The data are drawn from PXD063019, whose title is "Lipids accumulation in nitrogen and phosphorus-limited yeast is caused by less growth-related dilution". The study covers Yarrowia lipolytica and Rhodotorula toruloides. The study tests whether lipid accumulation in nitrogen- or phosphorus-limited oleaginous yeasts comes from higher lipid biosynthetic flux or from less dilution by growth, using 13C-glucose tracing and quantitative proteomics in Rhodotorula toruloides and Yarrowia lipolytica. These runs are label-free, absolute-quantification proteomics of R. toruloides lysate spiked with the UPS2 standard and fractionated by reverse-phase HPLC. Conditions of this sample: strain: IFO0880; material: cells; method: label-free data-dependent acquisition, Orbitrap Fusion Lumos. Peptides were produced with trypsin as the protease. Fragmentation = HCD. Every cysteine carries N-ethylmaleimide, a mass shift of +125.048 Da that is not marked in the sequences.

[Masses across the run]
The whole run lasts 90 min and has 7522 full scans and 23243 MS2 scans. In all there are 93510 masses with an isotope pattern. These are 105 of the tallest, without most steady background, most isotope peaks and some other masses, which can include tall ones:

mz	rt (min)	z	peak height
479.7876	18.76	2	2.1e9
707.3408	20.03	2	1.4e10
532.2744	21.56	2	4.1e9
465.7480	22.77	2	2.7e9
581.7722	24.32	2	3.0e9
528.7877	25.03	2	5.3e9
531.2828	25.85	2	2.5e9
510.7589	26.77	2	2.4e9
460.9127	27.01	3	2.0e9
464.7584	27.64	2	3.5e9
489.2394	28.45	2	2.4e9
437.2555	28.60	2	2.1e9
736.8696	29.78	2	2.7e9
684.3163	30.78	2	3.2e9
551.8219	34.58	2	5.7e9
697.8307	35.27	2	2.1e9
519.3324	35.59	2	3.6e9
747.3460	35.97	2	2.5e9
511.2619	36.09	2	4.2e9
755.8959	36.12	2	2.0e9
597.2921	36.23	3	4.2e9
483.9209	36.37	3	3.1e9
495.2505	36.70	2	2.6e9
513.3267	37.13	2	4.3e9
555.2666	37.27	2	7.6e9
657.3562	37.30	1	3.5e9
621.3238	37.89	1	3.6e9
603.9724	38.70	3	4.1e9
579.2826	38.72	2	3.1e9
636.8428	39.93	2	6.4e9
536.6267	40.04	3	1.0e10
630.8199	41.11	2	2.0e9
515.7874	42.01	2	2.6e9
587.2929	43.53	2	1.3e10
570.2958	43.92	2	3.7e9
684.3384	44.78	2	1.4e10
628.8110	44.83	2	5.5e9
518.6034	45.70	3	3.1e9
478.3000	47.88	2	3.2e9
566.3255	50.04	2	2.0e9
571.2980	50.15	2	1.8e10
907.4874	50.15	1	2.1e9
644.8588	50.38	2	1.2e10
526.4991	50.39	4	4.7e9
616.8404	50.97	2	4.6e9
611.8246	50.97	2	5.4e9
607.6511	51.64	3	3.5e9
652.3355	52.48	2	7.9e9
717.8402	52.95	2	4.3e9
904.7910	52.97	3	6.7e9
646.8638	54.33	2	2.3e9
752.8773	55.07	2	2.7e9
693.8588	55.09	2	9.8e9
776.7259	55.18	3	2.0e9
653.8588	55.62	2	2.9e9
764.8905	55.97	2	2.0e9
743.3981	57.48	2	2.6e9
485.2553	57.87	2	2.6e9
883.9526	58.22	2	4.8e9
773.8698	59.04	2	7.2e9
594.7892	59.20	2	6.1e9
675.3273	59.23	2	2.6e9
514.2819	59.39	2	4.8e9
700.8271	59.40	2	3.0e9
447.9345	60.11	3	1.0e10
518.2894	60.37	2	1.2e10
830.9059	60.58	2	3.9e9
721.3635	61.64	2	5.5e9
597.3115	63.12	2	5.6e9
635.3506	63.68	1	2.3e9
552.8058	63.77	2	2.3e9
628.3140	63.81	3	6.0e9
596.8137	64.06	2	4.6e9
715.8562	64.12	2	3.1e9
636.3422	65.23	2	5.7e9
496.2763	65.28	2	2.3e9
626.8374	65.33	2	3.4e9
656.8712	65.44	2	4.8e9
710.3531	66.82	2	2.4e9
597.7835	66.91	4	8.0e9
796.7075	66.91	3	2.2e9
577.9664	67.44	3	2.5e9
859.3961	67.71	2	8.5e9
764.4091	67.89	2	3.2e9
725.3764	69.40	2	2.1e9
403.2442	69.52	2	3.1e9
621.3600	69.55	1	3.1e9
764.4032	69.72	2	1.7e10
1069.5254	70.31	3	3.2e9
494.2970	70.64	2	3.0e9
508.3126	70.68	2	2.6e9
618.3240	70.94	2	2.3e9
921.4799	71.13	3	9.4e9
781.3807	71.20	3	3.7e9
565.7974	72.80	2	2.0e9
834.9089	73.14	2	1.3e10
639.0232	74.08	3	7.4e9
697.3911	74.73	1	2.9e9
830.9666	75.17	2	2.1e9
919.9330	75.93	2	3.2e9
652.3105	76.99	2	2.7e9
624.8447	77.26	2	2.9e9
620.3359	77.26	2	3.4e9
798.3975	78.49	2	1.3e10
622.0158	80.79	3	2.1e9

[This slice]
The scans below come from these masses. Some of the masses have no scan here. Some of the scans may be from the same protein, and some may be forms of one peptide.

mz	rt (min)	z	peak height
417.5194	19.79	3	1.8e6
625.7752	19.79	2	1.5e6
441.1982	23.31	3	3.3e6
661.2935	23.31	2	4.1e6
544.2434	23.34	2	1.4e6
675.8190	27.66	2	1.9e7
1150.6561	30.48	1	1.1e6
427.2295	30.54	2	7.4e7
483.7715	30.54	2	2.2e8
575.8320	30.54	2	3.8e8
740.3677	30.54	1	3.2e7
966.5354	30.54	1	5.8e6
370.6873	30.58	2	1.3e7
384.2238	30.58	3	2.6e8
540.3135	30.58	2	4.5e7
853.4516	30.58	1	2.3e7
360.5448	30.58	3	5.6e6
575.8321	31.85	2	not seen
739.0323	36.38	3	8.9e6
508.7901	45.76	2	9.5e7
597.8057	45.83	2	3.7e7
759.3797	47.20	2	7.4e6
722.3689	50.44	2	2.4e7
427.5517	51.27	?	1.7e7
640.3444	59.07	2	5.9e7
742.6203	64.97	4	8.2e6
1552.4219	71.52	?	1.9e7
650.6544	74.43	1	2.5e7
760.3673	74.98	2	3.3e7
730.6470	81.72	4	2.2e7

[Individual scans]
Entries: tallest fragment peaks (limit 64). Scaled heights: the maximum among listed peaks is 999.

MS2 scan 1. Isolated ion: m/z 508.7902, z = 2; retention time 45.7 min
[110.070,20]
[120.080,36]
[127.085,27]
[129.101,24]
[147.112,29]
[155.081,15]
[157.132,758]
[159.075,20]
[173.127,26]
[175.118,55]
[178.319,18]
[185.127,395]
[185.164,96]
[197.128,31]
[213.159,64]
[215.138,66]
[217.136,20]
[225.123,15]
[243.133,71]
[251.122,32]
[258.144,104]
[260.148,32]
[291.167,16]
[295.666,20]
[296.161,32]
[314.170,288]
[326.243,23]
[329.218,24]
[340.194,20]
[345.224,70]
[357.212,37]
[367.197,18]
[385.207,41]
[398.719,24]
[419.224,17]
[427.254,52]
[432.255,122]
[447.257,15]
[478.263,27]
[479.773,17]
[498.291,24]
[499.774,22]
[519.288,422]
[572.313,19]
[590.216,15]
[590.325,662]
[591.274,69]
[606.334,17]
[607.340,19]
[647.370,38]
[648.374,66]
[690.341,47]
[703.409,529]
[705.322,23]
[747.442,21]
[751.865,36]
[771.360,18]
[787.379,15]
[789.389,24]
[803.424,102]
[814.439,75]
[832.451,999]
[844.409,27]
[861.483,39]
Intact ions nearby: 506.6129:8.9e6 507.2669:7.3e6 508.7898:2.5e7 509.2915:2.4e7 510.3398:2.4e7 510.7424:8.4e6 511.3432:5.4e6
Fragment assignments:
- 175.12: y1+
- 345.22: y3+
- 432.26: y4+
- 519.29: y5+
- 260.15: y5++
- 590.33: y6+
- 295.67: y6++
- 703.41: y7+
- 832.45: y8+
- 185.13: b2+
- 314.17: b3+
- 427.25: b4+
- 498.29: b5+
- 572.31: y6-H2O+
- 814.44: y8-H2O+
- 296.16: b3-H2O+
- 157.13: a2+
- 159.08: internal AS
- 215.14: internal IE-CO
- 225.12: internal IE-H2O
- 243.13: internal IE
- 258.14: internal SGL
Plausible peptides:
1) AIELASSGLR 0.99
Protein: Calcium-transporting ATPase (FGENESH: predicted gene_2.457, A0A0K3C9U8)

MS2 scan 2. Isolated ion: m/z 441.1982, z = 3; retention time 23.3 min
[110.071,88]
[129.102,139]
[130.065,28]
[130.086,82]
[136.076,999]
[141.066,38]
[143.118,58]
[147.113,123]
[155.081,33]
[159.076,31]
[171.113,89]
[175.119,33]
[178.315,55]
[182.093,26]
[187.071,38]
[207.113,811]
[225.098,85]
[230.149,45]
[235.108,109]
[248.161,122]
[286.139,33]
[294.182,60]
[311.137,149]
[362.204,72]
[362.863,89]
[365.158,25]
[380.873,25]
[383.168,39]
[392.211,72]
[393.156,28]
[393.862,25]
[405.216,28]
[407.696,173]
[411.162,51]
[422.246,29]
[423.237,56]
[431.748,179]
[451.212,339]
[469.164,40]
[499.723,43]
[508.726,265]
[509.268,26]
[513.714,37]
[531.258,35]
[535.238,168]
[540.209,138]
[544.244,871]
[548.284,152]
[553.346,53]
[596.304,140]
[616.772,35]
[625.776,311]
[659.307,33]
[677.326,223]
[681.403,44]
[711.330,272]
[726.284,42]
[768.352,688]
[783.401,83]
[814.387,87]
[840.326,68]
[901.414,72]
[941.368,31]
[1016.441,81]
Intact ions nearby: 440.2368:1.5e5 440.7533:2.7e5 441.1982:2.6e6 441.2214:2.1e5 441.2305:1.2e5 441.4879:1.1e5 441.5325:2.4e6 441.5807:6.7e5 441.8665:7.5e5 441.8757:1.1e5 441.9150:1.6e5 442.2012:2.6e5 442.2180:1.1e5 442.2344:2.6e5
Fragment assignments:
- 147.11: y1+
- 248.16: y2+
- 362.20: y3+
- 548.28: y4+
- 677.33: y5+
- 814.39: y6+
- 407.70: y6++
- 901.41: y7+
- 451.21: y7++
- 1016.44: y8+
- 508.73: y8++
- 544.24: y9++
- 625.78: y10++
- 235.11: b2+
- 129.10: y1-H2O+
- 130.09: y1-NH3+
- 230.15: y2-H2O+
- 531.26: y4-NH3+
- 499.72: y8-H2O++
- 535.24: y9-H2O++
- 616.77: y10-H2O++
- 207.11: a2+
- 159.08: internal AD-CO
- 187.07: internal AD
- 225.10: internal SH
- 411.16: internal ADSH
- 469.16: internal DSHE
- 110.07: H immonium
- 136.08: Y immonium
Plausible peptides:
1) AYADSHEWNTK 0.99
Protein: Adenosine kinase (FGENESH: predicted gene_1.17, A0A0K3CAI2)

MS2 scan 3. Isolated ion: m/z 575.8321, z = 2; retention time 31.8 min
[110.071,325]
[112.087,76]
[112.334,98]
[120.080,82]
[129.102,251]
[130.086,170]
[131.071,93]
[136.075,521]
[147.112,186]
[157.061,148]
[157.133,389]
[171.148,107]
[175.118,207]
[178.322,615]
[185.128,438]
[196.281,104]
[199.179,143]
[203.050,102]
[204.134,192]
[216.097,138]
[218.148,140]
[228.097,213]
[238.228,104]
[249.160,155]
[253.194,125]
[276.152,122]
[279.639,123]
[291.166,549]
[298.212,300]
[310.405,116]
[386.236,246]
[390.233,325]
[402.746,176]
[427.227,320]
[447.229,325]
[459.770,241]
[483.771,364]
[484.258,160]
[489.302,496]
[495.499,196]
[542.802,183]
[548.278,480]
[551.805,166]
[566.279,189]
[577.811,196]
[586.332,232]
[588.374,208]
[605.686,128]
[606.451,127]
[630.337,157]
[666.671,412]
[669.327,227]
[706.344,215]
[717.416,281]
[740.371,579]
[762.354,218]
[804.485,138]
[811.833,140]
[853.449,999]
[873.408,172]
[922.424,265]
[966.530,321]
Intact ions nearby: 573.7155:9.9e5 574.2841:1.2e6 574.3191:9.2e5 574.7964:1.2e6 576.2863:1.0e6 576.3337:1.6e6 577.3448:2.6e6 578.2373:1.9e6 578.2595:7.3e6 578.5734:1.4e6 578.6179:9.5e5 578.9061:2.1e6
Fragment assignments:
- 147.11: y1+
- 276.15: y2+
- 669.33: y6+
- 740.37: y7+
- 853.45: y8+
- 427.23: y8++
- 966.53: y9+
- 483.77: y9++
- 185.13: b2+
- 298.21: b3+
- 804.49: b8+
- 402.75: b8++
- 129.10: y1-H2O+
- 130.09: y1-NH3+
- 157.13: a2+
- 110.07: H immonium
Plausible peptides:
1) ALILANHAAEK 0.99
Protein: Adenosine kinase (FGENESH: predicted gene_1.17, A0A0K3CAI2)

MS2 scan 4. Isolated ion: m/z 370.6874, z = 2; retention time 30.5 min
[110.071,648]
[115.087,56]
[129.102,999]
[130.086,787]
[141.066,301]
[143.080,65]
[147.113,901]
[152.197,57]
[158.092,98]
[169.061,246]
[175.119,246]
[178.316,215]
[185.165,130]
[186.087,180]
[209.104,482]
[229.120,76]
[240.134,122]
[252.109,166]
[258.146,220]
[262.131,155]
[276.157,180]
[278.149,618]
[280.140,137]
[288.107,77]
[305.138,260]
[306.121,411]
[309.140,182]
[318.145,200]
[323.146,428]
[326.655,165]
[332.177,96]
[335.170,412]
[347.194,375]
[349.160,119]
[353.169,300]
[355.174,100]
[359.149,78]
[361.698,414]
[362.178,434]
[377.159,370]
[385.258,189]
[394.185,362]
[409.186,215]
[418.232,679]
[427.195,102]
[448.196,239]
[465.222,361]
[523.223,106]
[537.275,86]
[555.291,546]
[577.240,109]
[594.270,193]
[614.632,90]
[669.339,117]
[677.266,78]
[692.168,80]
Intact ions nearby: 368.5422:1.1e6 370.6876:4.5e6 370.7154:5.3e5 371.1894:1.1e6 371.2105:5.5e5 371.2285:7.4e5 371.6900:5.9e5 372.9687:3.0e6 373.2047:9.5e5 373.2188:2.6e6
Relative to scan 3, this peptide measures about 410.29 Da lighter. Recurring here: scan 3's y1+, y2+ and y6+. Shifted by that mass: that scan's b8+ to 394.19 (b4+ here).
Fragment assignments:
- 147.11: y1+
- 276.16: y2+
- 347.19: y3+
- 418.23: y4+
- 555.29: y5+
- 278.15: y5++
- 669.34: y6+
- 335.17: y6++
- 186.09: b2+
- 323.15: b3+
- 394.19: b4+
- 465.22: b5+
- 594.27: b6+
- 129.10: y1-H2O+
- 130.09: y1-NH3+
- 258.15: y2-H2O+
- 537.28: y5-H2O+
- 326.66: y6-NH3++
- 169.06: b2-NH3+
- 305.14: b3-H2O+
- 306.12: b3-NH3+
- 377.16: b4-NH3+
- 448.20: b5-NH3+
- 577.24: b6-NH3+
- 158.09: a2+
- 362.18: precursor-NH3++
- 115.09: internal AA-CO
- 143.08: internal AA
- 209.10: internal HA
- 252.11: internal NH
- 280.14: internal HAA
- 409.19: internal HAAE
- 110.07: H immonium
Plausible peptides:
1) ANHAAEK 0.99
Protein: Adenosine kinase (FGENESH: predicted gene_1.17, A0A0K3CAI2)

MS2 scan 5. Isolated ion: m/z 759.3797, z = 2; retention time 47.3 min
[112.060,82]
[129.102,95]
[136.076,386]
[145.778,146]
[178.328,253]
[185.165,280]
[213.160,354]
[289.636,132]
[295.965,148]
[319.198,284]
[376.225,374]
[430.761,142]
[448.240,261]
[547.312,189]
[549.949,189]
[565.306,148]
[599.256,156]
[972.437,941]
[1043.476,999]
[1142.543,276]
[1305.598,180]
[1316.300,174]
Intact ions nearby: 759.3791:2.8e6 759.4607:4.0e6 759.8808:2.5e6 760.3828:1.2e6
Fragment assignments:
- 972.44: y9+
- 1043.48: y10+
- 1142.54: y11+
- 1305.60: y12+
- 213.16: b2+
- 376.23: b3+
- 185.17: a2+
- 136.08: Y immonium
Plausible peptides:
1) VLYVAGGAAQNCAR 0.90
Protein: Adenosine kinase (FGENESH: predicted gene_1.17, A0A0K3CAI2)

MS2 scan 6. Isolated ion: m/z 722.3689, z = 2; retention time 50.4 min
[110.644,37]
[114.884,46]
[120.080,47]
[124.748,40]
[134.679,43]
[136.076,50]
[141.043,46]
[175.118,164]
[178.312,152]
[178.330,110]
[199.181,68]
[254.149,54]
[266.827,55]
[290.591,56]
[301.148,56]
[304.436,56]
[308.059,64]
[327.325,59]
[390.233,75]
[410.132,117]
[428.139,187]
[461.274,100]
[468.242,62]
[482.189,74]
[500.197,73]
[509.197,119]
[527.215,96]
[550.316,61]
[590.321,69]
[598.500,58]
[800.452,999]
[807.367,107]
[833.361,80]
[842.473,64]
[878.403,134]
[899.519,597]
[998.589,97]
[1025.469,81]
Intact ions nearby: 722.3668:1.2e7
Fragment assignments:
- 390.23: y4+
- 461.27: y5+
- 590.32: y6+
- 800.45: y8+
- 899.52: y9+
- 998.59: y10+
- 428.14: b4-H2O+
- 527.22: b5-H2O+
Plausible peptides:
1) EDNSVVPLEAGVSK 0.90
Protein: Calcium-transporting ATPase (FGENESH: predicted gene_2.457, A0A0K3C9U8)

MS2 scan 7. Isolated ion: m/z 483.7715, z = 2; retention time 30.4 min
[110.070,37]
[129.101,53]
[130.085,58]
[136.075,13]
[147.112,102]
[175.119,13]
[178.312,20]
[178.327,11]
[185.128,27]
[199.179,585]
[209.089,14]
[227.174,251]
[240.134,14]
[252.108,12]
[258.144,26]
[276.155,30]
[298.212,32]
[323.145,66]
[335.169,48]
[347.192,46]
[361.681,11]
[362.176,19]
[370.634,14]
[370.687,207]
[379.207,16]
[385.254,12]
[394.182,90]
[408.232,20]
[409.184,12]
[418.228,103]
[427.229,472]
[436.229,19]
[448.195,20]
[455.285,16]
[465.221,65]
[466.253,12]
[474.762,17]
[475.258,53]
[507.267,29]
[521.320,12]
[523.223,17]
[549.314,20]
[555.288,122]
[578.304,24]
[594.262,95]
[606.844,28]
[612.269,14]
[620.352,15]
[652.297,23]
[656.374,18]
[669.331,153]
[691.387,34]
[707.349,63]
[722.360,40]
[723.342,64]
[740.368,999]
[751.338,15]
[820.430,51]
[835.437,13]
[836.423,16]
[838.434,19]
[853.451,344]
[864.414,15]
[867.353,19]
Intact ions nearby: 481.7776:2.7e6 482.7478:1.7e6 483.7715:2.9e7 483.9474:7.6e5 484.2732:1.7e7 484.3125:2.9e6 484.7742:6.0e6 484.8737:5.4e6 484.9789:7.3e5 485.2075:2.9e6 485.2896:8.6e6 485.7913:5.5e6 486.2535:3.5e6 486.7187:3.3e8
Relative to scan 3, the neutral mass is about 184.12 Da lighter. Shared peaks include scan 3's y1+, y2+, y6+, y7+, y8+ and y8++. Moved by the same mass: scan 3's b8+ to 620.35 (b6+ here).
Fragment assignments:
- 147.11: y1+
- 276.16: y2+
- 347.19: y3+
- 418.23: y4+
- 555.29: y5+
- 669.33: y6+
- 335.17: y6++
- 740.37: y7+
- 370.69: y7++
- 853.45: y8+
- 427.23: y8++
- 227.17: b2+
- 298.21: b3+
- 549.31: b5+
- 620.35: b6+
- 691.39: b7+
- 820.43: b8+
- 129.10: y1-H2O+
- 130.09: y1-NH3+
- 258.14: y2-H2O+
- 722.36: y7-H2O+
- 723.34: y7-NH3+
- 361.68: y7-H2O++
- 362.18: y7-NH3++
- 835.44: y8-H2O+
- 836.42: y8-NH3+
- 199.18: a2+
- 521.32: a5+
- 474.76: precursor-H2O++
- 475.26: precursor-NH3++
- 185.13: internal LA
- 252.11: internal NH
- 323.15: internal ANH
- 394.18: internal ANHA
- 409.18: internal HAAE
- 436.23: internal LANH
- 110.07: H immonium
Plausible peptides:
1) ILANHAAEK 0.99
Protein: Adenosine kinase (FGENESH: predicted gene_1.17, A0A0K3CAI2)

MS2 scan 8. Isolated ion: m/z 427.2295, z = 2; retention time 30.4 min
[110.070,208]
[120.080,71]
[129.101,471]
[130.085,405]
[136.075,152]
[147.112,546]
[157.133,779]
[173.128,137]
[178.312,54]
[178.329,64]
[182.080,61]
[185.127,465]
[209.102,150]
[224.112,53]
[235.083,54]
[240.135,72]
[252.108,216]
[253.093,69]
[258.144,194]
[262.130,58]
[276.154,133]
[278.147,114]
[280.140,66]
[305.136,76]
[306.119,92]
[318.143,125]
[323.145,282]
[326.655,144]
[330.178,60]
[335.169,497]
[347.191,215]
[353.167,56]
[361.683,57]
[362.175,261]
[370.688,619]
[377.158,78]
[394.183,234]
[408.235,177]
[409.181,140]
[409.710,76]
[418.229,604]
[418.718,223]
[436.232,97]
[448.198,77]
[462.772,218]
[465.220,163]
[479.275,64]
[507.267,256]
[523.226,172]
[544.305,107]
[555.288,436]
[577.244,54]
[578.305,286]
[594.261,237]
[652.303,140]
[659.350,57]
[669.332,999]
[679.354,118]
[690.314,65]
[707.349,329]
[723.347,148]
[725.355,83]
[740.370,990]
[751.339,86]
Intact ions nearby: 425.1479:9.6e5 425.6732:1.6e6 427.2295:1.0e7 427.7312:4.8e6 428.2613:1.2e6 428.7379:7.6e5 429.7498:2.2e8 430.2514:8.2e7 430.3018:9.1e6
Compared with scan 7, this peptide measures about 113.08 Da lighter. The two peak together, so the shorter may have broken off the longer in the ion source. Shared peaks include that scan's y2+, y3+, y4+, y5+, y6+, y6++, y7+ and y7++. Shifted by that mass: that scan's b3+ to 185.13 (b2+ here), b5+ to 436.23 (b4+ here), b6+ to 507.27 (b5+ here), b7+ to 578.31 (b6+ here), b8+ to 707.35 (b7+ here).
Fragment assignments:
- 147.11: y1+
- 276.15: y2+
- 347.19: y3+
- 418.23: y4+
- 555.29: y5+
- 278.15: y5++
- 669.33: y6+
- 335.17: y6++
- 740.37: y7+
- 370.69: y7++
- 185.13: b2+
- 436.23: b4+
- 507.27: b5+
- 578.31: b6+
- 707.35: b7+
- 129.10: y1-H2O+
- 130.09: y1-NH3+
- 258.14: y2-H2O+
- 652.30: y6-NH3+
- 326.66: y6-NH3++
- 723.35: y7-NH3+
- 361.68: y7-H2O++
- 362.18: y7-NH3++
- 690.31: b7-NH3+
- 157.13: a2+
- 408.24: a4+
- 479.28: a5+
- 679.35: a7+
- 418.72: precursor-NH3++
- 209.10: internal HA
- 224.11: internal NH-CO
- 252.11: internal NH
- 280.14: internal HAA
- 323.15: internal ANH
- 394.18: internal ANHA
- 409.18: internal HAAE
- 110.07: H immonium
Plausible peptides:
1) LANHAAEK 0.99
Protein: Adenosine kinase (FGENESH: predicted gene_1.17, A0A0K3CAI2)

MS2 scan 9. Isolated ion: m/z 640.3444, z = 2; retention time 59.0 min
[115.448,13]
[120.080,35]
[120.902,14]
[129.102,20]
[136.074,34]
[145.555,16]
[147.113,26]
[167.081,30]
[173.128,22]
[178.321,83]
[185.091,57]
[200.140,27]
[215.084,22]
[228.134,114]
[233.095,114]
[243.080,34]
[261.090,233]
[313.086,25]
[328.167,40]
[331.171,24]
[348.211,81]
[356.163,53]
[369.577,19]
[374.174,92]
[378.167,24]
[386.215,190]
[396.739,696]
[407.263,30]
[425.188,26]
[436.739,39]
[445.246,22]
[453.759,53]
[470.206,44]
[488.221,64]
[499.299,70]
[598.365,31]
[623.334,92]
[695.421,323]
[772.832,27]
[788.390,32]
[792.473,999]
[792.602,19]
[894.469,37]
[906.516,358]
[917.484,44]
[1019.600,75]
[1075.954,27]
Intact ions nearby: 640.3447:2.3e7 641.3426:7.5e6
Fragment assignments:
- 386.22: y4+
- 499.30: y5+
- 598.37: y6+
- 695.42: y7+
- 348.21: y7++
- 792.47: y8+
- 396.74: y8++
- 906.52: y9+
- 453.76: y9++
- 1019.60: y10+
- 261.09: b2+
- 374.17: b3+
- 488.22: b4+
- 894.47: b8+
- 445.25: y9-NH3++
- 243.08: b2-H2O+
- 356.16: b3-H2O+
- 470.21: b4-H2O+
- 233.10: a2+
- 200.14: internal IN-CO
- 228.13: internal IN
- 407.26: internal PPVL
Plausible peptides:
1) EMINPPVLPGGR 0.99
Protein: BY PROTMAP: gi|472587901|gb|EMS25397.1| 37S ribosomal protein [Rhodosporidium toruloides NP11] gi|647401595|emb|CDR47950.1| RHTO0S15e04082g1_1 [Rhodosporidium toruloides] (FGENESH: predicted gene_7.370, A0A0K3CEH6)

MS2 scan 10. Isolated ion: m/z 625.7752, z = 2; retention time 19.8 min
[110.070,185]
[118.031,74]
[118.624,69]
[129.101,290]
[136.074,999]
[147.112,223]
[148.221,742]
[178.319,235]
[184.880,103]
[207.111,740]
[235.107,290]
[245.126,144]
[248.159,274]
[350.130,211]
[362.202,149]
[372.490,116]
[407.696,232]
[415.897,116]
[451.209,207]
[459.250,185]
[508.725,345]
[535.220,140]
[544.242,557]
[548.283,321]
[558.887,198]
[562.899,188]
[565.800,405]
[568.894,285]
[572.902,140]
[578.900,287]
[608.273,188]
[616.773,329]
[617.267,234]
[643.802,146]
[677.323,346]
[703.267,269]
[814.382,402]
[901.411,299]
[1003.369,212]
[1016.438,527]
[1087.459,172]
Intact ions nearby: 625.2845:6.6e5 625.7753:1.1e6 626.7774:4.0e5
Compared with scan 2, this peptide measures about 71.04 Da lighter. Recurring here: scan 2's y5+, y6+, y6++, y7+, y7++, y8+, y8++ and y9++.
Fragment assignments:
- 147.11: y1+
- 248.16: y2+
- 362.20: y3+
- 548.28: y4+
- 677.32: y5+
- 814.38: y6+
- 407.70: y6++
- 901.41: y7+
- 451.21: y7++
- 1016.44: y8+
- 508.73: y8++
- 544.24: y9++
- 235.11: b2+
- 350.13: b3+
- 703.27: b6+
- 129.10: y1-H2O+
- 207.11: a2+
- 616.77: precursor-H2O++
- 617.27: precursor-NH3++
- 110.07: H immonium
- 136.07: Y immonium
Plausible peptides:
1) YADSHEWNTK 0.99
Protein: Adenosine kinase (FGENESH: predicted gene_1.17, A0A0K3CAI2)

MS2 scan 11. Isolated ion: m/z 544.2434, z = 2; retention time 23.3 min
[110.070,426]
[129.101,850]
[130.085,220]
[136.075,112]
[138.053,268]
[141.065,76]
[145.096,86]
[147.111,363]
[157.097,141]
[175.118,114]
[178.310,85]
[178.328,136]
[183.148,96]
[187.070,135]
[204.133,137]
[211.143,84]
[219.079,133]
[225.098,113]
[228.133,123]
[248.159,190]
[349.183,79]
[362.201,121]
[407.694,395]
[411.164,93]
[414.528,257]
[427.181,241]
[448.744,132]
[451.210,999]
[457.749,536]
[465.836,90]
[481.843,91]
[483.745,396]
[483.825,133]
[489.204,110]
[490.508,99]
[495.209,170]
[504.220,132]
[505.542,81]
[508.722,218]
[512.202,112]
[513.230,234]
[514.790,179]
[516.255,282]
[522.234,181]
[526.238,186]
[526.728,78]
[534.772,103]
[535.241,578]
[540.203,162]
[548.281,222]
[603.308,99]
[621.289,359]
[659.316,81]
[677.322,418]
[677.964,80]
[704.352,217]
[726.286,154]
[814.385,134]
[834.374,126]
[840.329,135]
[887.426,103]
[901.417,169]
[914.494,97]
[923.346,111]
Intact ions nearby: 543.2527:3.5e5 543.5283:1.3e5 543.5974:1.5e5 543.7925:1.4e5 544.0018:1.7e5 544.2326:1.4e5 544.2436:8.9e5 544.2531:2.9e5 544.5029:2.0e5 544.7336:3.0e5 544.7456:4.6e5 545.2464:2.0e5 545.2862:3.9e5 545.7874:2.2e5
Compared with scan 10, this peptide measures about 163.06 Da lighter. Shared peaks include that scan's y3+, y4+, y5+, y6+, y6++, y7+, y7++ and y8++. Moved by the same mass: that scan's b3+ to 187.07 (b2+ here), b6+ to 540.20 (b5+ here).
Fragment assignments:
- 147.11: y1+
- 248.16: y2+
- 362.20: y3+
- 548.28: y4+
- 677.32: y5+
- 814.39: y6+
- 407.69: y6++
- 901.42: y7+
- 451.21: y7++
- 508.72: y8++
- 187.07: b2+
- 411.16: b4+
- 540.20: b5+
- 726.29: b6+
- 840.33: b7+
- 129.10: y1-H2O+
- 130.09: y1-NH3+
- 659.32: y5-H2O+
- 923.35: b8-H2O+
- 535.24: precursor-H2O++
- 225.10: internal SH
- 110.07: H immonium
Plausible peptides:
1) ADSHEWNTK 0.99
Protein: Adenosine kinase (FGENESH: predicted gene_1.17, A0A0K3CAI2)

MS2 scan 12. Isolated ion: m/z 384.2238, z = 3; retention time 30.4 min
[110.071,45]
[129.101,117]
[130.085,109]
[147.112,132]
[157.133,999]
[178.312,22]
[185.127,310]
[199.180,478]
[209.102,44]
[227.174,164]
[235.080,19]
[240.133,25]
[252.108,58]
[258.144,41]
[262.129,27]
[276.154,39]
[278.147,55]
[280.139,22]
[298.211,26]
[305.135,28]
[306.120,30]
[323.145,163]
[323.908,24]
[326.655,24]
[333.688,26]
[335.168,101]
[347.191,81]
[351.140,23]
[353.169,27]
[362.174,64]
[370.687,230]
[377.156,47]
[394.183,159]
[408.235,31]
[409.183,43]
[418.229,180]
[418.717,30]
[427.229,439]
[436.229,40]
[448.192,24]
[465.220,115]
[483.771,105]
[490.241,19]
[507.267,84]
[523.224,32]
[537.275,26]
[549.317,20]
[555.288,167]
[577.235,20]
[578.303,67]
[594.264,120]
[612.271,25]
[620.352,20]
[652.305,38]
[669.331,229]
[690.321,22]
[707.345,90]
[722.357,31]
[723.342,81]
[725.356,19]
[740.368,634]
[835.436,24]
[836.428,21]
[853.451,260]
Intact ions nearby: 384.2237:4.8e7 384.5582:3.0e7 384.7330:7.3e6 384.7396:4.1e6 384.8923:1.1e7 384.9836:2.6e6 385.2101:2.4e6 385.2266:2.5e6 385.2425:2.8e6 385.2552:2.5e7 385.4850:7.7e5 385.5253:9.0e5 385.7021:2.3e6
Same neutral mass as scan 3, in a different charge state. The peaks in common include scan 3's b3+, y1+, y2+, y6+, y7+, y8+, y8++ and y9++.
Fragment assignments:
- 147.11: y1+
- 276.15: y2+
- 347.19: y3+
- 418.23: y4+
- 555.29: y5+
- 278.15: y5++
- 669.33: y6+
- 335.17: y6++
- 740.37: y7+
- 370.69: y7++
- 853.45: y8+
- 427.23: y8++
- 483.77: y9++
- 185.13: b2+
- 298.21: b3+
- 129.10: y1-H2O+
- 130.09: y1-NH3+
- 258.14: y2-H2O+
- 537.28: y5-H2O+
- 652.31: y6-NH3+
- 326.66: y6-NH3++
- 722.36: y7-H2O+
- 723.34: y7-NH3+
- 362.17: y7-NH3++
- 835.44: y8-H2O+
- 836.43: y8-NH3+
- 418.72: y8-NH3++
- 157.13: a2+
- 199.18: internal LI-CO
- 209.10: internal HA
- 227.17: internal LI
- 252.11: internal NH
- 280.14: internal HAA
- 323.15: internal ANH
- 394.18: internal ANHA
- 409.18: internal HAAE
- 436.23: internal LANH
- 110.07: H immonium
Plausible peptides:
1) ALILANHAAEK 0.99
Protein: Adenosine kinase (FGENESH: predicted gene_1.17, A0A0K3CAI2)

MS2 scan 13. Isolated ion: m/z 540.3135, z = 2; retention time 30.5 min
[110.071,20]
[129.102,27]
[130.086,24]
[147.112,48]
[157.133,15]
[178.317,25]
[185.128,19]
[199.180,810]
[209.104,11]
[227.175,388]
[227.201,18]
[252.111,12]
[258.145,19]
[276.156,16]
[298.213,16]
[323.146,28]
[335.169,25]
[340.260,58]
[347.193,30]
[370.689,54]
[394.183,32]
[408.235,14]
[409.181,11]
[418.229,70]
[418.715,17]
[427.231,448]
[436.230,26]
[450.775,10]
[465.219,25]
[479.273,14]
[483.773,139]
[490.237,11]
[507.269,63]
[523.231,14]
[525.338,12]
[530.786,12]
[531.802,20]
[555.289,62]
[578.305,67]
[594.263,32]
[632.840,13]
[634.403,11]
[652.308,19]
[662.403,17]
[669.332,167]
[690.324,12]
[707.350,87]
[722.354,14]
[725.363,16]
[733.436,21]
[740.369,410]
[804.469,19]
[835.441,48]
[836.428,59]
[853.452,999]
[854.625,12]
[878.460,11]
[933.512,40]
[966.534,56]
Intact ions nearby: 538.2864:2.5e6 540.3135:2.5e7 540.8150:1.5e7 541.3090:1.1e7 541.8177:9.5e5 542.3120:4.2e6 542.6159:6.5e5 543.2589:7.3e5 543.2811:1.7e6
Relative to scan 12, this peptide measures about 71.04 Da lighter. The two peak together, so the shorter may have broken off the longer in the ion source. Recurring here: that scan's y5+, y6+, y6++, y7+, y7++, y8+, y8++ and y9++. Moved by the same mass: scan 12's b3+ to 227.18 (b2+ here).
Fragment assignments:
- 147.11: y1+
- 276.16: y2+
- 347.19: y3+
- 418.23: y4+
- 555.29: y5+
- 669.33: y6+
- 335.17: y6++
- 740.37: y7+
- 370.69: y7++
- 853.45: y8+
- 427.23: y8++
- 966.53: y9+
- 483.77: y9++
- 227.18: b2+
- 340.26: b3+
- 525.34: b5+
- 662.40: b6+
- 733.44: b7+
- 804.47: b8+
- 933.51: b9+
- 129.10: y1-H2O+
- 130.09: y1-NH3+
- 258.15: y2-H2O+
- 652.31: y6-NH3+
- 722.35: y7-H2O+
- 835.44: y8-H2O+
- 836.43: y8-NH3+
- 418.72: y8-NH3++
- 199.18: a2+
- 634.40: a6+
- 531.80: precursor-NH3++
- 157.13: internal LA-CO
- 185.13: internal LA
- 209.10: internal HA
- 252.11: internal NH
- 298.21: internal ILA
- 323.15: internal ANH
- 394.18: internal ANHA
- 409.18: internal HAAE
- 436.23: internal LANH
- 110.07: H immonium
Plausible peptides:
1) LILANHAAEK 0.99
Protein: Adenosine kinase (FGENESH: predicted gene_1.17, A0A0K3CAI2)

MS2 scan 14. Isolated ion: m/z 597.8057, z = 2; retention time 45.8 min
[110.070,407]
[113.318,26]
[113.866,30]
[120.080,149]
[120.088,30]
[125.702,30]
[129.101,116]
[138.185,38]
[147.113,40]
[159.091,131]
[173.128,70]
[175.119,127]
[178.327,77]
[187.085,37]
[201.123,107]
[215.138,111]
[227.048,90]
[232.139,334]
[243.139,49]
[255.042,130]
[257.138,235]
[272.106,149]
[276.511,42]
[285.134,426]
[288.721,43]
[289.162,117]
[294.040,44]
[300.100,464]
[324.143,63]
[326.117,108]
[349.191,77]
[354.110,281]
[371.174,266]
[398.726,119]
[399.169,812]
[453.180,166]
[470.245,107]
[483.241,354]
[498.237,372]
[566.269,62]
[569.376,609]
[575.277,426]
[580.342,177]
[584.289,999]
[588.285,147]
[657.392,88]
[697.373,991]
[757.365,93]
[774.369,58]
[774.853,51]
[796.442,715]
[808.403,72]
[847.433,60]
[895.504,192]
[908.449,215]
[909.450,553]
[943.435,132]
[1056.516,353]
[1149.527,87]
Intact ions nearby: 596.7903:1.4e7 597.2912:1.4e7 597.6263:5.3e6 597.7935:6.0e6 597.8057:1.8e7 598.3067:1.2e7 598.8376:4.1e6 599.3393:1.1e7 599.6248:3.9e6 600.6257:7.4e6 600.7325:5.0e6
Fragment assignments:
- 175.12: y1+
- 289.16: y2+
- 483.24: y4+
- 584.29: y5+
- 697.37: y6+
- 349.19: y6++
- 796.44: y7+
- 398.73: y7++
- 895.50: y8+
- 300.10: b2+
- 399.17: b3+
- 498.24: b4+
- 272.11: a2+
- 371.17: a3+
- 470.25: a4+
- 215.14: internal IT
- 110.07: H immonium
Plausible peptides:
1) CAVVITGHNR 0.99
Protein: Adenosine kinase (FGENESH: predicted gene_1.17, A0A0K3CAI2)

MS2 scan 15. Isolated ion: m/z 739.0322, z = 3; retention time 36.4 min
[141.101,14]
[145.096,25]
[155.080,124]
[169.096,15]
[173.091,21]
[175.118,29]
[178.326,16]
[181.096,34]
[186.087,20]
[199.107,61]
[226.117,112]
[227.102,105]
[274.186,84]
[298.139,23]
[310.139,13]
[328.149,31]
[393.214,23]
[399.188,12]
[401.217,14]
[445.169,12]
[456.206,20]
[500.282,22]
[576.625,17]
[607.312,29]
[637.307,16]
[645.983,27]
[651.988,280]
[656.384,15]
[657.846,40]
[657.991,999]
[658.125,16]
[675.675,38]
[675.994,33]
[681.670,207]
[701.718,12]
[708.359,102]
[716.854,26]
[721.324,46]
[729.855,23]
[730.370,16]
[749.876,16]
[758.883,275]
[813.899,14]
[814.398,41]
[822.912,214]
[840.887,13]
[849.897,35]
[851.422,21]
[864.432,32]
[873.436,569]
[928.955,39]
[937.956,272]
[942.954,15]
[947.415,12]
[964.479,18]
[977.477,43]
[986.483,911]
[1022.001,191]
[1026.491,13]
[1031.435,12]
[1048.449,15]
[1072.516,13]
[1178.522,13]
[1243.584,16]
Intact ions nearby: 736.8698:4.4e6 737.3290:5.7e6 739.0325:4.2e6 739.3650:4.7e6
Fragment assignments:
- 175.12: y1+
- 274.19: y2+
- 500.28: y4+
- 656.38: y5+
- 393.21: y6++
- 607.31: y10++
- 708.36: y12++
- 758.88: y13++
- 822.91: y14++
- 873.44: y15++
- 937.96: y16++
- 986.48: y17++
- 657.99: y17+++
- 1022.00: y18++
- 681.67: y18+++
- 1072.52: y19++
- 173.09: b2+
- 1026.49: y8-NH3+
- 749.88: y13-H2O++
- 813.90: y14-H2O++
- 814.40: y14-NH3++
- 864.43: y15-H2O++
- 928.96: y16-H2O++
- 977.48: y17-H2O++
- 155.08: b2-H2O+
- 226.12: b3-H2O+
- 849.90: b16-NH3++
- 145.10: a2+
- 141.10: internal AP-CO
- 169.10: internal AP
- 199.11: internal PE-CO
- 227.10: internal PE
- 298.14: internal APE
- 310.14: internal PET-H2O
- 328.15: internal PET
- 399.19: internal TAPE
- 456.21: internal PETQ
Plausible peptides:
1) ATAPETQTTTAVEEERPEVR 0.99
Protein: BY PROTMAP: gi|472587901|gb|EMS25397.1| 37S ribosomal protein [Rhodosporidium toruloides NP11] gi|647401595|emb|CDR47950.1| RHTO0S15e04082g1_1 [Rhodosporidium toruloides] (FGENESH: predicted gene_7.370, A0A0K3CEH6)

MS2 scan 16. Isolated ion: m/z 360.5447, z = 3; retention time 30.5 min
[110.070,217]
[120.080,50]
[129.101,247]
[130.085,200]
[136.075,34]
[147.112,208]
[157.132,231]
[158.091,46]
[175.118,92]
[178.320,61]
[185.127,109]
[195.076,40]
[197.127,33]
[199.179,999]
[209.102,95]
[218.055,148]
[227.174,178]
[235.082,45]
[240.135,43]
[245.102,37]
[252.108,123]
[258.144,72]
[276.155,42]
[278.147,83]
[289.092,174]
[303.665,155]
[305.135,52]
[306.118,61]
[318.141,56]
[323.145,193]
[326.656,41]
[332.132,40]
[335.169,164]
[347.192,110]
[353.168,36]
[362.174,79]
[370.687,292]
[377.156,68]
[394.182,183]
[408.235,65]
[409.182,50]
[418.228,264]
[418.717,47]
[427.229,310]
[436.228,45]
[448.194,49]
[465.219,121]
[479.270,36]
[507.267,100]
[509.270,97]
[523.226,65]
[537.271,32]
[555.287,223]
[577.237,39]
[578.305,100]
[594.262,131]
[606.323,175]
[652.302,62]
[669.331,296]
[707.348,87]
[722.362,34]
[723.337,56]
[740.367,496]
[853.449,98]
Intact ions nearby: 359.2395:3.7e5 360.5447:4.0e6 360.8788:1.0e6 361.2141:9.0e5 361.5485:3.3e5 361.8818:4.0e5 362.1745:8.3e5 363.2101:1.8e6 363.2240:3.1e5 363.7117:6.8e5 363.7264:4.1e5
Same neutral mass as scan 13, in a different charge state and at about the same time. Shared peaks include that scan's y4+, y5+, y6+, y6++, y7+, y7++, y8+ and y8++.
Fragment assignments:
- 147.11: y1+
- 276.16: y2+
- 347.19: y3+
- 418.23: y4+
- 555.29: y5+
- 278.15: y5++
- 669.33: y6+
- 335.17: y6++
- 740.37: y7+
- 370.69: y7++
- 853.45: y8+
- 427.23: y8++
- 227.17: b2+
- 129.10: y1-H2O+
- 130.09: y1-NH3+
- 258.14: y2-H2O+
- 537.27: y5-H2O+
- 652.30: y6-NH3+
- 326.66: y6-NH3++
- 722.36: y7-H2O+
- 723.34: y7-NH3+
- 362.17: y7-NH3++
- 418.72: y8-NH3++
- 199.18: a2+
- 157.13: internal LA-CO
- 185.13: internal LA
- 209.10: internal HA
- 252.11: internal NH
- 323.15: internal ANH
- 394.18: internal ANHA
- 409.18: internal HAAE
- 436.23: internal LANH
- 110.07: H immonium
Plausible peptides:
1) LILANHAAEK 0.99
Protein: Adenosine kinase (FGENESH: predicted gene_1.17, A0A0K3CAI2)

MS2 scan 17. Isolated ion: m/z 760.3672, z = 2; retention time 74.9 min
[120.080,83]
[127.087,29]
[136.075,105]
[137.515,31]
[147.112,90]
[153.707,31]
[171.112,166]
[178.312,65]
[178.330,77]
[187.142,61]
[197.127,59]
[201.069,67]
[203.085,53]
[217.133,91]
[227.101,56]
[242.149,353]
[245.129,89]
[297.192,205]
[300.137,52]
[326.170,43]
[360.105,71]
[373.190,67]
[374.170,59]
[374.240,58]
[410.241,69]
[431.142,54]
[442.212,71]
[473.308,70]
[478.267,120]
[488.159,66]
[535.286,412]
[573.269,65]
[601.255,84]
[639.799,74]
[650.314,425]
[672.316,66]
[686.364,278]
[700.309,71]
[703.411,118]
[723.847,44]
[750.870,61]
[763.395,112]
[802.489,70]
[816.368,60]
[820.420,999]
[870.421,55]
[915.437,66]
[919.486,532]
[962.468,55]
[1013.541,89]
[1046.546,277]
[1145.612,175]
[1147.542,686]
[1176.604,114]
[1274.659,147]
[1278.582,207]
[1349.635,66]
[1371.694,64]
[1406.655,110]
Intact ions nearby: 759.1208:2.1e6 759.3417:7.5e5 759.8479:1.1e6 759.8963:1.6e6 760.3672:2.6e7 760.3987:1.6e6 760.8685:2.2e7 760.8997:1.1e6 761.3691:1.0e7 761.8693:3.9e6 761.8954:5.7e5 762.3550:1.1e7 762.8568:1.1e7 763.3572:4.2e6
Fragment assignments:
- 147.11: y1+
- 478.27: y4+
- 535.29: y5+
- 650.31: y6+
- 763.40: y7+
- 820.42: y8+
- 919.49: y9+
- 1147.54: y10+
- 1278.58: y11+
- 639.80: y11++
- 1349.64: y12+
- 1406.66: y13+
- 171.11: b2+
- 242.15: b3+
- 373.19: b4+
- 601.26: b5+
- 700.31: b6+
- 870.42: b8+
- 672.32: a6+
- 203.09: internal AM
- 360.11: internal MC
- 431.14: internal AMC
- 488.16: internal GAMC
- 120.08: F immonium
Plausible peptides:
1) LGAMCVGLN(+0.98)GPSFK 0.99
Protein: Adenosine kinase (FGENESH: predicted gene_1.17, A0A0K3CAI2)

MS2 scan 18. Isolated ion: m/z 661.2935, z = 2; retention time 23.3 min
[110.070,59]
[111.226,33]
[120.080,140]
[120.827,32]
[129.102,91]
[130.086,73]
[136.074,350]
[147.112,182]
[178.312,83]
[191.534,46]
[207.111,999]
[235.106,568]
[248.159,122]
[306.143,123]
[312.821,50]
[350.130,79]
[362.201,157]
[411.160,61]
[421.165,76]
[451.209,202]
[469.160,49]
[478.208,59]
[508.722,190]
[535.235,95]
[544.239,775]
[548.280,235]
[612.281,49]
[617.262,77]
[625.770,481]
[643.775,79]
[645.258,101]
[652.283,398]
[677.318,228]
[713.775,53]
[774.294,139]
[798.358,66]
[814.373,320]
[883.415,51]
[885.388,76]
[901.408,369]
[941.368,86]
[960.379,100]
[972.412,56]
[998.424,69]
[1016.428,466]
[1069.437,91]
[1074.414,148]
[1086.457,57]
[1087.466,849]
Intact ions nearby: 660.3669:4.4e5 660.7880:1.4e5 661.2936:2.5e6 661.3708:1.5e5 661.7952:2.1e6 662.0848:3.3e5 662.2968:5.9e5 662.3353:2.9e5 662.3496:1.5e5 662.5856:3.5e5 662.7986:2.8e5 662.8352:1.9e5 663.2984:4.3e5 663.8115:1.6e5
Same neutral mass as scan 2, in a different charge state and at about the same time. Shared peaks include scan 2's y5+, y6+, y7+, y7++, y8+, y8++, y9++ and y10++.
Fragment assignments:
- 147.11: y1+
- 248.16: y2+
- 362.20: y3+
- 548.28: y4+
- 677.32: y5+
- 814.37: y6+
- 901.41: y7+
- 451.21: y7++
- 1016.43: y8+
- 508.72: y8++
- 1087.47: y9+
- 544.24: y9++
- 625.77: y10++
- 235.11: b2+
- 306.14: b3+
- 421.17: b4+
- 645.26: b6+
- 774.29: b7+
- 960.38: b8+
- 1074.41: b9+
- 129.10: y1-H2O+
- 130.09: y1-NH3+
- 998.42: y8-H2O+
- 535.24: y9-H2O++
- 617.26: y10-NH3++
- 207.11: a2+
- 652.28: precursor-H2O++
- 350.13: internal YAD
- 411.16: internal ADSH
- 110.07: H immonium
- 136.07: Y immonium
Plausible peptides:
1) AYADSHEWNTK 0.99
Protein: Adenosine kinase (FGENESH: predicted gene_1.17, A0A0K3CAI2)

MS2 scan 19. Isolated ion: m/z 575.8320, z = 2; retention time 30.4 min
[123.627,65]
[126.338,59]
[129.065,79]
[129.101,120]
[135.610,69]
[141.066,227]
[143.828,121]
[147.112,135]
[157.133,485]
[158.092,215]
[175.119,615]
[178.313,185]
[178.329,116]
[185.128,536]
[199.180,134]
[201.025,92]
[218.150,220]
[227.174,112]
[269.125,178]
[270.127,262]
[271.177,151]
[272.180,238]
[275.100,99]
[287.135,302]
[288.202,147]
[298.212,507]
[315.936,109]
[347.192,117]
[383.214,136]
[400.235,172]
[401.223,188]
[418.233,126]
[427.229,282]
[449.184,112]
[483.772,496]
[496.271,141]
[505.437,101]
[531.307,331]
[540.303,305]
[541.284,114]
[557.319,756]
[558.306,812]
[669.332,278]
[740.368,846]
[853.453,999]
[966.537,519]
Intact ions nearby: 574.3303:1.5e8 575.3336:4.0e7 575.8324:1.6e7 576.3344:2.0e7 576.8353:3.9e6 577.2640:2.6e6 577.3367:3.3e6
The same neutral mass as scan 12, in a different charge state and at about the same time. Recurring here: that scan's y1+, y3+, y4+, y6+, y7+, y8+, y8++ and y9++.
Fragment assignments:
- 147.11: y1+
- 347.19: y3+
- 418.23: y4+
- 669.33: y6+
- 740.37: y7+
- 853.45: y8+
- 427.23: y8++
- 966.54: y9+
- 483.77: y9++
- 185.13: b2+
- 298.21: b3+
- 129.10: y1-H2O+
- 531.31: y10-H2O++
- 157.13: a2+
- 199.18: internal LI-CO
- 227.17: internal LI
Plausible peptides:
1) ALILANHAAEK 0.99
Protein: Adenosine kinase (FGENESH: predicted gene_1.17, A0A0K3CAI2)

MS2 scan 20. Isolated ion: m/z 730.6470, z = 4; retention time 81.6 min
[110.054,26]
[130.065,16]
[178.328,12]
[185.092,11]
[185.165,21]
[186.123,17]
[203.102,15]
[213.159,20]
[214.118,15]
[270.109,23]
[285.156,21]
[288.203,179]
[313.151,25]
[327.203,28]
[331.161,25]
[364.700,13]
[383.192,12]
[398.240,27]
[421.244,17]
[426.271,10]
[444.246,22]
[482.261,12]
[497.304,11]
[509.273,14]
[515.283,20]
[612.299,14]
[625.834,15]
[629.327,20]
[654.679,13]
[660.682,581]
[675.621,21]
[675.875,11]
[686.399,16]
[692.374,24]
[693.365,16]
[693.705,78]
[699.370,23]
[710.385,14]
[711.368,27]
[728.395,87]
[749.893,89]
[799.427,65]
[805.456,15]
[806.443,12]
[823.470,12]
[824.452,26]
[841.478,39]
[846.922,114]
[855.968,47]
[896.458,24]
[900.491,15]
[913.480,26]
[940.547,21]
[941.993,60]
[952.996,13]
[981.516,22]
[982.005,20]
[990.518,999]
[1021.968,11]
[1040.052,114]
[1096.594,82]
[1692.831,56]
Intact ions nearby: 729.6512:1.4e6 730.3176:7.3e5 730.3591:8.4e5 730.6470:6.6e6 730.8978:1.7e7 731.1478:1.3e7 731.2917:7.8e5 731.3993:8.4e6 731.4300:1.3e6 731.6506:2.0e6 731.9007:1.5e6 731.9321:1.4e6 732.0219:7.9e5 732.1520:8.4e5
Fragment assignments:
- 288.20: y2+
- 625.83: y11++
- 699.37: y12++
- 749.89: y13++
- 799.43: y14++
- 855.97: y15++
- 913.48: y16++
- 941.99: y17++
- 990.52: y18++
- 660.68: y18+++
- 1040.05: y19++
- 693.71: y19+++
- 1096.59: y20++
- 203.10: b2+
- 331.16: b3+
- 444.25: b4+
- 515.28: b5+
- 629.33: b6+
- 728.40: b7+
- 841.48: b8+
- 940.55: b9+
- 981.52: y18-H2O++
- 982.01: y18-NH3++
- 185.09: b2-H2O+
- 313.15: b3-H2O+
- 612.30: b6-NH3+
- 710.39: b7-H2O+
- 711.37: b7-NH3+
- 823.47: b8-H2O+
- 824.45: b8-NH3+
- 185.17: internal VL-CO
- 186.12: internal NV-CO
- 213.16: internal VL
- 214.12: internal NV
- 270.11: internal PGD
- 285.16: internal ANV
- 327.20: internal NVL
- 383.19: internal PGDL
- 398.24: internal LANV
- 426.27: internal NVLV
- 482.26: internal PGDLV
Plausible peptides:
1) TTQLANVLVPGDLVTFHTGDRIPADIR 0.99
Protein: Calcium-transporting ATPase (FGENESH: predicted gene_2.457, A0A0K3C9U8)

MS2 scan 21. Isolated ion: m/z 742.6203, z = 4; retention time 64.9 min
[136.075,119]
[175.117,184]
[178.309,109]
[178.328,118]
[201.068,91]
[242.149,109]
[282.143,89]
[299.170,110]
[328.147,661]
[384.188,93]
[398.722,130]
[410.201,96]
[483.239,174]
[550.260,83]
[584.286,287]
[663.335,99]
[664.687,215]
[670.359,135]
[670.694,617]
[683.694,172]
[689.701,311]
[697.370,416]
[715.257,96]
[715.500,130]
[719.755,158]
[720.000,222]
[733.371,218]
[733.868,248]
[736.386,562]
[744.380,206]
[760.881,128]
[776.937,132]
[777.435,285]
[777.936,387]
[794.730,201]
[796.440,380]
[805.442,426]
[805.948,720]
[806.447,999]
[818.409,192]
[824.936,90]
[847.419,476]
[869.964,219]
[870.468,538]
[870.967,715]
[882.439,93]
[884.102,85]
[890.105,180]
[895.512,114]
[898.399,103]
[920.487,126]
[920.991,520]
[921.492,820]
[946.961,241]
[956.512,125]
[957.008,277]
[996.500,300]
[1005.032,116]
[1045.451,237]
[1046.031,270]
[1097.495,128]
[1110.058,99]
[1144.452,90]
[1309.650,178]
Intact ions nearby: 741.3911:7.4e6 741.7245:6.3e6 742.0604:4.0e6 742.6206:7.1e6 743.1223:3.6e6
Relative to scan 14, this peptide measures about 1772.86 Da heavier. The peaks in common include that scan's y1+, y4+, y5+, y6+, y7+, y7++ and y8+.
Fragment assignments:
- 175.12: y1+
- 483.24: y4+
- 584.29: y5+
- 697.37: y6+
- 796.44: y7+
- 398.72: y7++
- 895.51: y8+
- 299.17: y8+++
- 760.88: y14++
- 824.94: y15++
- 882.44: y16++
- 946.96: y17++
- 996.50: y18++
- 1046.03: y19++
- 1110.06: y20++
- 794.73: y21+++
- 818.41: y22+++
- 847.42: y23+++
- 890.11: y24+++
- 282.14: b3-H2O+
- 410.20: b4-H2O+
- 136.08: Y immonium
Plausible peptides:
1) EGLQSAYQVVEDKPTGACAVVITGHNR 0.99
Protein: Adenosine kinase (FGENESH: predicted gene_1.17, A0A0K3CAI2)

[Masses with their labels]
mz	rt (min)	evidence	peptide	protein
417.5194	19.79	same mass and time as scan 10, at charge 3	YADSHEWNTK	Adenosine kinase (A0A0K3CAI2)
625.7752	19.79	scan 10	YADSHEWNTK	Adenosine kinase (A0A0K3CAI2)
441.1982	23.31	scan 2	AYADSHEWNTK	Adenosine kinase (A0A0K3CAI2)
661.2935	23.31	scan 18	AYADSHEWNTK	Adenosine kinase (A0A0K3CAI2)
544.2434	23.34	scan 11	ADSHEWNTK	Adenosine kinase (A0A0K3CAI2)
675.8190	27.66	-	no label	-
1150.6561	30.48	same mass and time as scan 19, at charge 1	ALILANHAAEK	Adenosine kinase (A0A0K3CAI2)
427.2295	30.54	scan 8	LANHAAEK	Adenosine kinase (A0A0K3CAI2)
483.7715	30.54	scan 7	ILANHAAEK	Adenosine kinase (A0A0K3CAI2)
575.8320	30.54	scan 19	ALILANHAAEK	Adenosine kinase (A0A0K3CAI2)
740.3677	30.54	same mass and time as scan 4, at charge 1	ANHAAEK	Adenosine kinase (A0A0K3CAI2)
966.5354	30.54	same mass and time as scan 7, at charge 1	ILANHAAEK	Adenosine kinase (A0A0K3CAI2)
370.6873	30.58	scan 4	ANHAAEK	Adenosine kinase (A0A0K3CAI2)
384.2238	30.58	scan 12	ALILANHAAEK	Adenosine kinase (A0A0K3CAI2)
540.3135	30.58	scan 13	LILANHAAEK	Adenosine kinase (A0A0K3CAI2)
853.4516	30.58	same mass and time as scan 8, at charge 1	LANHAAEK	Adenosine kinase (A0A0K3CAI2)
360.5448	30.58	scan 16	LILANHAAEK	Adenosine kinase (A0A0K3CAI2)
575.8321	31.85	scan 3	ALILANHAAEK	Adenosine kinase (A0A0K3CAI2)
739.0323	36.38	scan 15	ATAPETQTTTAVEEERPEVR	BY PROTMAP: gi|472587901|gb|EMS25397.1| 37S ribosomal protein [Rhodosporidium toruloides NP11] gi|647401595|emb|CDR47950.1| RHTO0S15e04082g1_1 [Rhodosporidium toruloides] (A0A0K3CEH6)
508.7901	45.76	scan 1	AIELASSGLR	Calcium-transporting ATPase (A0A0K3C9U8)
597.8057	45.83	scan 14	CAVVITGHNR	Adenosine kinase (A0A0K3CAI2)
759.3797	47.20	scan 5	VLYVAGGAAQNCAR	Adenosine kinase (A0A0K3CAI2)
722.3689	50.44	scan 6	EDNSVVPLEAGVSK	Calcium-transporting ATPase (A0A0K3C9U8)
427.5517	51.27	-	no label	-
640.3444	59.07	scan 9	EMINPPVLPGGR	BY PROTMAP: gi|472587901|gb|EMS25397.1| 37S ribosomal protein [Rhodosporidium toruloides NP11] gi|647401595|emb|CDR47950.1| RHTO0S15e04082g1_1 [Rhodosporidium toruloides] (A0A0K3CEH6)
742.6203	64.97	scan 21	EGLQSAYQVVEDKPTGACAVVITGHNR	Adenosine kinase (A0A0K3CAI2)
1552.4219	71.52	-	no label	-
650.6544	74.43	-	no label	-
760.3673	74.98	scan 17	LGAMCVGLN(+0.98)GPSFK	Adenosine kinase (A0A0K3CAI2)
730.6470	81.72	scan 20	TTQLANVLVPGDLVTFHTGDRIPADIR	Calcium-transporting ATPase (A0A0K3C9U8)

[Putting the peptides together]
- Scans 1, 6 and 20: 3 peptides of Calcium-transporting ATPase (FGENESH: predicted gene_2.457, A0A0K3C9U8). These scans cover residues 253-279, 593-606 and 612-621 of its 1014 residues.
- Scans 2, 3, 4, 5, 7, 8, 10, 11, 12, 13, 14, 16, 17, 18, 19 and 21: 12 peptides of Adenosine kinase (FGENESH: predicted gene_1.17, A0A0K3CAI2). These scans cover residues 57-70, 103-129, 175-185, 225-235 and 330-343 of its 350 residues.
- Scans 9 and 15: 2 peptides of BY PROTMAP: gi|472587901|gb|EMS25397.1| 37S ribosomal protein [Rhodosporidium toruloides NP11] gi|647401595|emb|CDR47950.1| RHTO0S15e04082g1_1 [Rhodosporidium toruloides] (FGENESH: predicted gene_7.370, A0A0K3CEH6). These scans cover residues 29-48 and 182-193 of its 257 residues.